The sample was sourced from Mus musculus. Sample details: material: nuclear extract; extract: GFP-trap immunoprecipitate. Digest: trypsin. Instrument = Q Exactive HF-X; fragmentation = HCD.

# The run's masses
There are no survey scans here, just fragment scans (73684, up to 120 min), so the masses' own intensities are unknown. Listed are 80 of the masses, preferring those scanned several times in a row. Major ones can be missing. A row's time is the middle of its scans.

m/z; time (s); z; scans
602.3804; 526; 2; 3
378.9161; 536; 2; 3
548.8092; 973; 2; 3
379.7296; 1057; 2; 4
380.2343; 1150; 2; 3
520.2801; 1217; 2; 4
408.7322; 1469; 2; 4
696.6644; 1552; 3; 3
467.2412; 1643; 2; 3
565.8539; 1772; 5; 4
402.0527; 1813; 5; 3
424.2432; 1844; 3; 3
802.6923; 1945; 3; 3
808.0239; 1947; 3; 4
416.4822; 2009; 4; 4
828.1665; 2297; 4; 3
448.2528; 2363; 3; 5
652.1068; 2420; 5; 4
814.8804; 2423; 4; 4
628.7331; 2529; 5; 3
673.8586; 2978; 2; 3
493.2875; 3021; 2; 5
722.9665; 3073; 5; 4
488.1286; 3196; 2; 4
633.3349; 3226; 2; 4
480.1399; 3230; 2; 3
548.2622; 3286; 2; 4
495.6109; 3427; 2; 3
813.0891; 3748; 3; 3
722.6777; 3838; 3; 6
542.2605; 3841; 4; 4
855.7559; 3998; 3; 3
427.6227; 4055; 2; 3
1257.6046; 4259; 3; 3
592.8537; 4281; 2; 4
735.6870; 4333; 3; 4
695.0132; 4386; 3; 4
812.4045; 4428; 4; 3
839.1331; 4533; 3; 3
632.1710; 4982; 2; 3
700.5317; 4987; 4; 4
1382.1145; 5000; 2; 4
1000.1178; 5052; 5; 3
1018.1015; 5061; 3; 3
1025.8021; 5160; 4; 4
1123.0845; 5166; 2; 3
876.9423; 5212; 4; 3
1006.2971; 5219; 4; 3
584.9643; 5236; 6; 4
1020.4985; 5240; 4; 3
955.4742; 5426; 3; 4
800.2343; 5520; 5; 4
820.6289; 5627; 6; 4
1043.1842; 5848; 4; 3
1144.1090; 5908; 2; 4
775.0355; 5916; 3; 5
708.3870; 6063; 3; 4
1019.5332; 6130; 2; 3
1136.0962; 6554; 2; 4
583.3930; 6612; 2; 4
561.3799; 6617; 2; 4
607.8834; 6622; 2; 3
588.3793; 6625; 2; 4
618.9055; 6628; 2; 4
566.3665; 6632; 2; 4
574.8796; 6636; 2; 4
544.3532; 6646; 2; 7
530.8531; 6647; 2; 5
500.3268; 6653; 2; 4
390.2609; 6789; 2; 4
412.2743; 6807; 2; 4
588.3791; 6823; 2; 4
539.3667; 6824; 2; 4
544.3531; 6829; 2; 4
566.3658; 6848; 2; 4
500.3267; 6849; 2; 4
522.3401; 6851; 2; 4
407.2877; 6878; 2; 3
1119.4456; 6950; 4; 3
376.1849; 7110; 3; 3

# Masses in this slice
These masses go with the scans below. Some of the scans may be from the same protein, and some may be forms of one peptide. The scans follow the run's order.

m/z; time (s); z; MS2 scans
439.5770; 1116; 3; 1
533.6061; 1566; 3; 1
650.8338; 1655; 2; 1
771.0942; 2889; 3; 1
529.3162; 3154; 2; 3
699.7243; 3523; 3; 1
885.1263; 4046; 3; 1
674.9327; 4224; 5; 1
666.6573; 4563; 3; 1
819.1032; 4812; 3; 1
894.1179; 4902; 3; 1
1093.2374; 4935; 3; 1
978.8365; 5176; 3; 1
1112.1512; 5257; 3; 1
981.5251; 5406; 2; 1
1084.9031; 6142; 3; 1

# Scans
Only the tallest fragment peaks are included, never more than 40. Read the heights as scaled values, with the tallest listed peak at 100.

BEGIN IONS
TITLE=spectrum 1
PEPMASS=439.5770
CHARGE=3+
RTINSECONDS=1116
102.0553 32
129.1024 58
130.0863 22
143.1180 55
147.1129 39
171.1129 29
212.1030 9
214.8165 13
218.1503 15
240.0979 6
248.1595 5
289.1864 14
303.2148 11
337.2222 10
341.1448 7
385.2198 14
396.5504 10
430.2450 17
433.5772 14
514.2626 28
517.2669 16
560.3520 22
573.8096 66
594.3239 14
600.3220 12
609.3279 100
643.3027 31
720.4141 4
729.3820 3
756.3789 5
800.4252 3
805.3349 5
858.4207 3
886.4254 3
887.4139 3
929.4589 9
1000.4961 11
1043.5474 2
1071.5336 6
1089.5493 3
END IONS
Fragment annotation: 147.1129 is y1 +K; 218.1503 is y2 +A; 289.1864 is y3 +A; 517.2669 is y9++; 573.8096 is y10++ +L; 609.3279 is y11++ +A; 171.1129 is b2 +VA; 129.1024 is y1-H2O; 130.0863 is y1-NH3; 600.3220 is y11-H2O++; 143.1180 is a2; 433.5772 is parent-H2O+++; 102.0553 is E immonium
Hits:
1. VALSREDKEAAK 99%
Protein: Multiple myeloma tumor-associated protein 2 homolog (Mmtag2, Q99LX5)

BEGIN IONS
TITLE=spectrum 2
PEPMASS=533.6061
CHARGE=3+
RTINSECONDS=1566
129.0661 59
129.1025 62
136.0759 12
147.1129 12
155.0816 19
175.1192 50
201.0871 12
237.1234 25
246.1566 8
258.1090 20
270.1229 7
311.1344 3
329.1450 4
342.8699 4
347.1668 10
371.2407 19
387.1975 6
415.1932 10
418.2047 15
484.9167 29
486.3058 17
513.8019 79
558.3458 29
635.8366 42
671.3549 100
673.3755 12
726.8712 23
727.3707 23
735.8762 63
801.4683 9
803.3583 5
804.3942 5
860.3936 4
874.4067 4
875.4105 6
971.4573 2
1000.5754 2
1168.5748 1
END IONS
Fragment annotation: 175.1192 is y1 +R; 371.2407 is y3 +PV; 513.8019 is y8++; 635.8366 is y10++ +ED; 671.3549 is y11++ +A; 735.8762 is y12++ +E; 129.0661 is b2 +GA; 258.1090 is b3 +E; 329.1450 is b4 +A; 726.8712 is y12-H2O++; 727.3707 is y12-NH3++; 311.1344 is b4-H2O; 201.0871 is internal-AE
Hits:
1. GAEAEDWRQGKPVR 90%
Protein: E3 ubiquitin-protein ligase UHRF1 (Uhrf1, Q8VDF2)

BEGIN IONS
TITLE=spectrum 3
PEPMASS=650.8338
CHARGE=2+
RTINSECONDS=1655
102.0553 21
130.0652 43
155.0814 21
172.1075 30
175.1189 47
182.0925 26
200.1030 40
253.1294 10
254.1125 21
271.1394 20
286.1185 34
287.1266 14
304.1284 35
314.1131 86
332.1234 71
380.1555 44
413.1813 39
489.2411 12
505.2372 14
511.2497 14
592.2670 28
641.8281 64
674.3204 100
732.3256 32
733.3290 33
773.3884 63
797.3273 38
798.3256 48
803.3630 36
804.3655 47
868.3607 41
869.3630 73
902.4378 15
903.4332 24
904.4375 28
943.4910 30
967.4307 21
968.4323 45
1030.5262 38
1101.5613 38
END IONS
Fragment annotation: 175.1189 is y1 +R; 489.2411 is y4 +ENA; 674.3204 is y6 +GQ; 773.3884 is y7 +V; 943.4910 is y9 +GL; 1030.5262 is y10 +S; 1101.5613 is y11 +A; 200.1030 is b2 +QA; 271.1394 is b3 +A; 182.0925 is b2-H2O; 253.1294 is b3-H2O; 254.1125 is b3-NH3; 511.2497 is b6-NH3; 172.1075 is a2; 641.8281 is parent-H2O++; 102.0553 is E immonium
Hits:
1. QAASGLVGQENAR 99%
Protein: RuvB-like 1 (Ruvbl1, P60122)

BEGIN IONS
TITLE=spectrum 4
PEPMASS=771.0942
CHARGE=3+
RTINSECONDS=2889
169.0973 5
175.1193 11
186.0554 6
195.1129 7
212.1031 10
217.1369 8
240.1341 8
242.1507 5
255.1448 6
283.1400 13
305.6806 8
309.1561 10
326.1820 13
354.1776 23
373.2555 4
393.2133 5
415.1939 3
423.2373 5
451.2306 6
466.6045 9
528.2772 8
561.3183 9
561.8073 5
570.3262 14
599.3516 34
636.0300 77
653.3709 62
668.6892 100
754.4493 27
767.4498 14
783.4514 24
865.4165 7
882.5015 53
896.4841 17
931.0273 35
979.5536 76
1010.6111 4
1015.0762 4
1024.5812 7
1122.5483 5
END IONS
Fragment annotation: 175.1193 is y1 +R; 783.4514 is y16++; 882.5015 is y18++ +PT; 931.0273 is y19++ +P; 979.5536 is y20++ +P; 1015.0762 is y21++ +A; 212.1031 is b3 +GGP; 283.1400 is b4 +A; 354.1776 is b5 +A; 451.2306 is b6 +P; 255.1448 is y2-NH3; 326.1820 is y3-NH3; 423.2373 is a6; 240.1341 is internal-PAA; 242.1507 is internal-VAA; 393.2133 is internal-PPPT
Hits:
1. GGPAAPPPTPAPPPAPVAAPTRAPR 90%
Protein: Sterile alpha motif domain-containing protein 1 (Samd1, D3YXK1)

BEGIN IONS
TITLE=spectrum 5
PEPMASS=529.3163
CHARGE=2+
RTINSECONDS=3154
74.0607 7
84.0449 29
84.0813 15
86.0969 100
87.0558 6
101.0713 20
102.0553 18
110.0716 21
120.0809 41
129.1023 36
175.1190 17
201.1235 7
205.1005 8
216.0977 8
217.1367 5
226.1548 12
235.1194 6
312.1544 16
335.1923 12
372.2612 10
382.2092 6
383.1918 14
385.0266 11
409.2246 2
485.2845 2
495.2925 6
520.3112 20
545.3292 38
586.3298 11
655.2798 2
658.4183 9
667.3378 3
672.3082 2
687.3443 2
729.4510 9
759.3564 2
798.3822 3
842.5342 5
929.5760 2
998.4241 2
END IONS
Fragment annotation: 335.1923 is y3 +STK; 545.3292 is y5 +PL; 658.4183 is y6 +L; 729.4510 is y7 +A; 842.5342 is y8 +L; 216.0977 is b2 +QS; 129.1023 is y1-H2O; 312.1544 is b3-NH3; 382.2092 is b4-H2O; 383.1918 is b4-NH3; 495.2925 is b5-H2O; 101.0713 is a1; 520.3112 is parent-H2O++; 201.1235 is internal-SL; 74.0607 is T immonium; 84.0449 is Q-NH3 immonium; 84.0813 is K-NH3 immonium; 86.0969 is L/I immonium
Hits:
1. QSLALPLSTK 99%
Protein: E3 ubiquitin-protein ligase UHRF1 (Uhrf1, Q8VDF2)

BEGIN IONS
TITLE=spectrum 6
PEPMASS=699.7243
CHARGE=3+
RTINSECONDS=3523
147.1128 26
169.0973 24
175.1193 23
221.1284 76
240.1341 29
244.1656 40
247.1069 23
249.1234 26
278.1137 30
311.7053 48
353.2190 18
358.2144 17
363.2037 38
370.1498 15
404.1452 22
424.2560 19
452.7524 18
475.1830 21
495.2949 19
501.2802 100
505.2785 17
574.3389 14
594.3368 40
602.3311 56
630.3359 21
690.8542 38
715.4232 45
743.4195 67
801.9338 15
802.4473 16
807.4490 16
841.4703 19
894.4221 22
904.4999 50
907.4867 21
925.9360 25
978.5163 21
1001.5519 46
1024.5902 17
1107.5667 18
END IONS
Fragment annotation: 175.1193 is y1 +R; 594.3368 is y6; 807.4490 is y9 +AAA; 904.4999 is y10 +P; 452.7524 is y10++; 1001.5519 is y11 +P; 501.2802 is y11++; 240.1341 is b3 +AAP; 353.2190 is b4 +L; 424.2560 is b5 +A; 495.2949 is b6 +A; 574.3389 is b7-H2O; 363.2037 is internal-APPP; 505.2785 is internal-PPAPAA
Hits:
1. AAPLAAPPPAPAAPPAAAPPAGPR 90%
Protein: Sterile alpha motif domain-containing protein 1 (Samd1, D3YXK1)

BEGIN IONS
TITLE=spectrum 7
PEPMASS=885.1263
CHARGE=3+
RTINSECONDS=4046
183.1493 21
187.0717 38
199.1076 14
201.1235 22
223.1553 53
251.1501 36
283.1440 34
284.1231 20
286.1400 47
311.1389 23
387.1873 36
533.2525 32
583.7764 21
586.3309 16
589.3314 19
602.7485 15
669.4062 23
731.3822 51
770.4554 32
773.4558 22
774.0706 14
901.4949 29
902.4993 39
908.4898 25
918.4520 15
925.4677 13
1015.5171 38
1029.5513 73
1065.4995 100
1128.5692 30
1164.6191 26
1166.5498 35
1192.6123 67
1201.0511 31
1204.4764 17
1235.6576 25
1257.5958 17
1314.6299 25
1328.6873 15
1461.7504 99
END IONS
Fragment annotation: 589.3314 is y5; 773.4558 is y7 +AL; 902.4993 is y8 +E; 1235.6576 is y11 +GYL; 1461.7504 is y13 +PE; 731.3822 is y13++; 669.4062 is b6; 770.4554 is b7 +T; 901.4949 is b8 +M; 1029.5513 is b9 +Q; 1192.6123 is b10 +Y; 1164.6191 is a10; 284.1231 is internal-PEG
Hits:
1. TRQLGLTMQYPEGYLEALANKEK 90%
Protein: E3 ubiquitin-protein ligase UHRF1 (Uhrf1, Q8VDF2)

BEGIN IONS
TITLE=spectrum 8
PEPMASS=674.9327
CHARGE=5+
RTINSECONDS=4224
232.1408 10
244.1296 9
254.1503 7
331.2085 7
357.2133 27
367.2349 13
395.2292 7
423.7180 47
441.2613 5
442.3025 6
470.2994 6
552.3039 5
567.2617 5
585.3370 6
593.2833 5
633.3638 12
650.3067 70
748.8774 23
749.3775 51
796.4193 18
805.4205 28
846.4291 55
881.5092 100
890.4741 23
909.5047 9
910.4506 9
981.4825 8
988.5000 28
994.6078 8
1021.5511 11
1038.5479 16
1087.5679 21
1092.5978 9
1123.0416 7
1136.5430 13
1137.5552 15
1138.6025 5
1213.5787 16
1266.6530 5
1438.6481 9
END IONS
Fragment annotation: 593.2833 is y4; 650.3067 is y5 +G; 749.3775 is y6 +V; 846.4291 is y7 +P; 423.7180 is y7++; 1438.6481 is b14; 1136.5430 is b22++; 1213.5787 is b24++ +PG; 254.1503 is internal-PGV; 367.2349 is internal-IPGV
Hits:
1. GM[+15.9949]ACVGRTTECTIVPANHFGPIPGVPVGTMWR 60%
Protein: E3 ubiquitin-protein ligase UHRF1 (Uhrf1, Q8VDF2), if the peptide is right

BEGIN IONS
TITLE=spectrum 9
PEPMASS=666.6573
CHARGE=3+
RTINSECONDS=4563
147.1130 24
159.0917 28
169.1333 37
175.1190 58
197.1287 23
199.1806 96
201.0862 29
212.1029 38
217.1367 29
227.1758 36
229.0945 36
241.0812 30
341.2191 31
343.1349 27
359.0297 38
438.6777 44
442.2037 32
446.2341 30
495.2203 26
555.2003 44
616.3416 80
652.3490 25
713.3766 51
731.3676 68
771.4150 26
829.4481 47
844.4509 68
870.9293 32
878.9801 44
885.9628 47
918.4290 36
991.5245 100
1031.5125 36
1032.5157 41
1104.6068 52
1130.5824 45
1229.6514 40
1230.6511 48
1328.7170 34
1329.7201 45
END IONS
Fragment annotation: 175.1190 is y1 +R; 446.2341 is y4 +EAA; 616.3416 is y6 +GL; 731.3676 is y7 +D; 844.4509 is y8 +L; 991.5245 is y9 +F; 1104.6068 is y10 +L; 713.3766 is y13++ +PSH; 870.9293 is y16++ +AED; 241.0812 is b2-NH3; 555.2003 is b5-H2O; 438.6777 is b8-H2O++; 495.2203 is b9-H2O++; 201.0862 is internal-EA
Hits:
1. QEAEDPSHLFLDGLEAAR 99%
Protein: Zinc finger protein 462 (Zfp462, B1AWL5)

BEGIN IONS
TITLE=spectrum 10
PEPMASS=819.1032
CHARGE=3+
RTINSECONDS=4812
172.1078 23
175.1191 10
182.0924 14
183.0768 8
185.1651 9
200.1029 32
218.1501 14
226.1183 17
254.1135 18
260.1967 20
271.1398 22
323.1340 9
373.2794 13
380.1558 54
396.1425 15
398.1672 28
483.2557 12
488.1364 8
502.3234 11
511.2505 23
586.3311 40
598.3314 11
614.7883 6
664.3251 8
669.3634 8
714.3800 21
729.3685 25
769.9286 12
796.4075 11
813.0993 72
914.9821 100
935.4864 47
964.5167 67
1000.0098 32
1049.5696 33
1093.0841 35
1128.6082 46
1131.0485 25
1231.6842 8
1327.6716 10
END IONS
Fragment annotation: 260.1967 is y2 +IK; 373.2794 is y3 +L; 502.3234 is y4 +E; 914.9821 is y17++; 964.5167 is y18++ +V; 1049.5696 is y20++ +GL; 1093.0841 is y21++ +S; 1128.6082 is y22++ +A; 200.1029 is b2 +QA; 271.1398 is b3 +A; 182.0924 is b2-H2O; 183.0768 is b2-NH3; 254.1135 is b3-NH3; 398.1672 is b5-NH3; 511.2505 is b6-NH3; 172.1078 is a2; 813.0993 is parent-H2O+++
Hits:
1. QAASGLVGQENAREACGVIVELIK 90%
Protein: RuvB-like 1 (Ruvbl1, P60122)

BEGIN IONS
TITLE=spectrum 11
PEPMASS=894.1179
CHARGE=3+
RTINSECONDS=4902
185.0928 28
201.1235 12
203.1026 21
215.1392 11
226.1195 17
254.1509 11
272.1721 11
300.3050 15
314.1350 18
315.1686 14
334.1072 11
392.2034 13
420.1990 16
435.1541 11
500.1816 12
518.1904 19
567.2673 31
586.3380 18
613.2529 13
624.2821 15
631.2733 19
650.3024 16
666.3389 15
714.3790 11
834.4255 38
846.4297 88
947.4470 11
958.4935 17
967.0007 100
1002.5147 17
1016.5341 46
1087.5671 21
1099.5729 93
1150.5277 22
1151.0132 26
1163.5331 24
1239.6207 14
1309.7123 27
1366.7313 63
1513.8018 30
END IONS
Fragment annotation: 650.3024 is y5; 846.4297 is y7 +PV; 1002.5147 is y9 +GV; 1099.5729 is y10 +P; 1309.7123 is y12 +PI; 1366.7313 is y13 +G; 1513.8018 is y14 +F; 967.0007 is y18++; 1016.5341 is y19++ +V; 1239.6207 is y23++; 203.1026 is b2 +TT; 435.1541 is b4 +EC; 958.4935 is y18-NH3++; 185.0928 is b2-H2O; 314.1350 is b3-H2O; 518.1904 is b5-H2O; 631.2733 is b6-H2O; 1150.5277 is b11-NH3; 215.1392 is internal-TI; 254.1509 is internal-PGV; 334.1072 is internal-TEC; 420.1990 is internal-PANH; 567.2673 is internal-PANHF
Hits:
1. TTECTIVPANHFGPIPGVPVGTMWR 90%
Protein: E3 ubiquitin-protein ligase UHRF1 (Uhrf1, Q8VDF2)

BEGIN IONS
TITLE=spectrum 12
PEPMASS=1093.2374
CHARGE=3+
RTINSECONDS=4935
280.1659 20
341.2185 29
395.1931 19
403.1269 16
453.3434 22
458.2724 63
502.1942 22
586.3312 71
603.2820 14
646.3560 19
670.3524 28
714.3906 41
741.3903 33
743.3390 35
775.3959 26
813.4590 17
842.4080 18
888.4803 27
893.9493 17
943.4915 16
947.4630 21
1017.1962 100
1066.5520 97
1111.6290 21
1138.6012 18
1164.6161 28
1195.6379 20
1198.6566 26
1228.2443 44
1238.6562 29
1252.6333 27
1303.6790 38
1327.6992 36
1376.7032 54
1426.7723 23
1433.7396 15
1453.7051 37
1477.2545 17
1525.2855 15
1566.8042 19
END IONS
Fragment annotation: 646.3560 is y7; 775.3959 is y8 +E; 888.4803 is y9 +I; 1164.6161 is y11 +IY; 1138.6012 is y21++; 1238.6562 is y23++ +SL; 1376.7032 is y25++ +FE; 1525.2855 is y28++ +PSI; 1017.1962 is y28+++; 1195.6379 is b21++; 395.1931 is b4-H2O
Hits:
1. LDPSIFESLQKERVEAGDVIYIEANSGAVK 90%
Protein: RuvB-like 1 (Ruvbl1, P60122)

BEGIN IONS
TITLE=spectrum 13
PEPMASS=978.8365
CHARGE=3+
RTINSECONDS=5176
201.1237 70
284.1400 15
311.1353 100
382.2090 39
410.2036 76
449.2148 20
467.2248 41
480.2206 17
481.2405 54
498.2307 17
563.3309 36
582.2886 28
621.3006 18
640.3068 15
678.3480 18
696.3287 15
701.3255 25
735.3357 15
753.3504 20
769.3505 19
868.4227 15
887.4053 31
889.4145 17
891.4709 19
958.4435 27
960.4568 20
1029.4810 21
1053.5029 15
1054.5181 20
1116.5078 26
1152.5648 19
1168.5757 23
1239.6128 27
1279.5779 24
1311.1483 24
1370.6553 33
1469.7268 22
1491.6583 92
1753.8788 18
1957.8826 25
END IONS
Fragment annotation: 563.3309 is y4; 891.4709 is y7 +NVD; 1168.5757 is y9 +NY; 1239.6128 is y10 +A; 1370.6553 is y11 +M; 1469.7268 is y12 +V; 1753.8788 is y15 +GQV; 1311.1483 is y22++; 201.1237 is b2 +TV; 640.3068 is internal-PWENL; 769.3505 is internal-PWENLE
Hits:
1. TVIPWENLEVGQVVMANYNVDYPRK 90%
Protein: E3 ubiquitin-protein ligase UHRF1 (Uhrf1, Q8VDF2)

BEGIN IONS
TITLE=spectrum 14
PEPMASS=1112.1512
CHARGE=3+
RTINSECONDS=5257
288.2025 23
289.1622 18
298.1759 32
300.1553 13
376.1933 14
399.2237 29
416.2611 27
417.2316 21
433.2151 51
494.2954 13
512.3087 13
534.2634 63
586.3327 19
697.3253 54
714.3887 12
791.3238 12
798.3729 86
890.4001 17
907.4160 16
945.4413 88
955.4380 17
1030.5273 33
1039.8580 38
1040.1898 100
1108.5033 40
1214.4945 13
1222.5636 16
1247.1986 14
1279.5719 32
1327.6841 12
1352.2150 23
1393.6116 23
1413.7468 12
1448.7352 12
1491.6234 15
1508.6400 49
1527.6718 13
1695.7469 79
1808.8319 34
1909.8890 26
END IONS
Fragment annotation: 289.1622 is y3 +GGR; 376.1933 is y4 +S; 433.2151 is y5 +G; 534.2634 is y6 +T; 697.3253 is y7 +Y; 798.3729 is y8 +T; 945.4413 is y9 +F; 1108.5033 is y10 +Y; 1279.5719 is y12 +GN; 1393.6116 is y13 +N; 1508.6400 is y14 +D; 907.4160 is b9; 1491.6234 is y14-NH3; 791.3238 is b8-NH3
Hits:
1. SNDGAYSLVLAGGYEDDVDNGNYFTYTGSGGR 90%
Protein: E3 ubiquitin-protein ligase UHRF1 (Uhrf1, Q8VDF2)

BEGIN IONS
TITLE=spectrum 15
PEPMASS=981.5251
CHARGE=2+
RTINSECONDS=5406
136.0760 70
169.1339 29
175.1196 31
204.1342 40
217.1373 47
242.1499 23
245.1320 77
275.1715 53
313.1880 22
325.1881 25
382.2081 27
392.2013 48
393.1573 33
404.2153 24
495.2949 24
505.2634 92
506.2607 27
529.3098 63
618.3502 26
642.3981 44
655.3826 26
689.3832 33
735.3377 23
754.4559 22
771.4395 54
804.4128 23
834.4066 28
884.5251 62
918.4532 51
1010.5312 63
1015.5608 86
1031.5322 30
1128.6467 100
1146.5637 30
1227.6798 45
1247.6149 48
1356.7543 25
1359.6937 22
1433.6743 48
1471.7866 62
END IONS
Fragment annotation: 175.1196 is y1 +R; 529.3098 is y4 +PKE; 642.3981 is y5 +L; 771.4395 is y6 +E; 884.5251 is y7 +I; 1015.5608 is y8 +M; 1128.6467 is y9 +L; 1356.7543 is y11 +EV; 1471.7866 is y12 +D; 245.1320 is b2 +IM; 392.2013 is b3 +F; 735.3377 is b6 +VDE; 834.4066 is b7 +V; 217.1373 is a2
Hits:
1. IMFVDEVLMIELPKER 99%
Protein: E3 ubiquitin-protein ligase UHRF1 (Uhrf1, Q8VDF2)

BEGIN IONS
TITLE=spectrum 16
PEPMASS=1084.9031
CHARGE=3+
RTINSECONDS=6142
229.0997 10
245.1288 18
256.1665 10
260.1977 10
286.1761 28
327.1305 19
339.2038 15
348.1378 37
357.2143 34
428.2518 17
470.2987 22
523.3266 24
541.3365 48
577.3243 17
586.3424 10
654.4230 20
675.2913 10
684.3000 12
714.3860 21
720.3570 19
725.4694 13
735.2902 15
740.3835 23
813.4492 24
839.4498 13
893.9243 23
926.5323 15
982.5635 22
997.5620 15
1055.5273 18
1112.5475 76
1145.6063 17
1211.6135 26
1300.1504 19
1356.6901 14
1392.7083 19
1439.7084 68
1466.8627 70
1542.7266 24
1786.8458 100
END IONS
Fragment annotation: 260.1977 is y2 +IK; 577.3243 is y5 +STE; 740.3835 is y6 +Y; 839.4498 is y7 +V; 1055.5273 is y9 +SE; 1112.5475 is y10 +G; 1211.6135 is y11 +V; 1439.7084 is y13 +PM; 720.3570 is y13++; 1542.7266 is y14 +C; 1786.8458 is y16 +PF; 893.9243 is y16++; 1300.1504 is y24++; 1356.6901 is y25++ +I; 286.1761 is b3 +TAL; 357.2143 is b4 +A; 470.2987 is b5 +L; 541.3365 is b6 +A; 654.4230 is b7 +I; 725.4694 is b8 +A; 982.5635 is b10 +QE; 1466.8627 is b15; 339.2038 is b4-H2O; 523.3266 is b6-H2O; 229.0997 is internal-PM; 245.1288 is internal-PF; 256.1665 is internal-ALA; 348.1378 is internal-PFC
Hits:
1. TALALAIAQELGSKVPFCPMVGSEVYSTEIK 99%
Protein: RuvB-like 1 (Ruvbl1, P60122)

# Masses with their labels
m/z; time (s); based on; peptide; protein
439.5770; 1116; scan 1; VALSREDKEAAK; Mmtag2
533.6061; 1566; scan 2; GAEAEDWRQGKPVR; Uhrf1
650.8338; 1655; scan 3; QAASGLVGQENAR; Ruvbl1
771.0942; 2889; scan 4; GGPAAPPPTPAPPPAPVAAPTRAPR; Samd1
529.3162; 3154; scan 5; QSLALPLSTK; Uhrf1
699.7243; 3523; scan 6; AAPLAAPPPAPAAPPAAAPPAGPR; Samd1
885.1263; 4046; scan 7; TRQLGLTMQYPEGYLEALANKEK; Uhrf1
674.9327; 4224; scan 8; GM[+15.9949]ACVGRTTECTIVPANHFGPIPGVPVGTMWR (uncertain); Uhrf1, if the peptide is right
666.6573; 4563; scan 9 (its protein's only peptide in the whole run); QEAEDPSHLFLDGLEAAR; Zfp462 (rests on one peptide)
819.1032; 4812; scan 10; QAASGLVGQENAREACGVIVELIK; Ruvbl1
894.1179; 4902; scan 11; TTECTIVPANHFGPIPGVPVGTMWR; Uhrf1
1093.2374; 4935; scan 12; LDPSIFESLQKERVEAGDVIYIEANSGAVK; Ruvbl1
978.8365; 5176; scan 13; TVIPWENLEVGQVVMANYNVDYPRK; Uhrf1
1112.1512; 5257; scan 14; SNDGAYSLVLAGGYEDDVDNGNYFTYTGSGGR; Uhrf1
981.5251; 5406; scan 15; IMFVDEVLMIELPKER; Uhrf1
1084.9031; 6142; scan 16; TALALAIAQELGSKVPFCPMVGSEVYSTEIK; Ruvbl1

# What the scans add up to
- Scans 2, 5, 7, 11, 13, 14 and 15: 7 peptides of E3 ubiquitin-protein ligase UHRF1 (Uhrf1, Q8VDF2). These scans cover residues 75-84, 206-230, 268-283, 412-436, 458-489, 525-538 and 602-624 of its 782 residues. Scan 8 may belong here too.
- Scans 3, 10, 12 and 16: 4 peptides of RuvB-like 1 (Ruvbl1, P60122). These scans cover residues 34-57, 77-107 and 172-201 of its 456 residues.
- Scans 4 and 6: 2 peptides of Sterile alpha motif domain-containing protein 1 (Samd1, D3YXK1). These scans cover residues 117-141 and 163-186 of its 519 residues.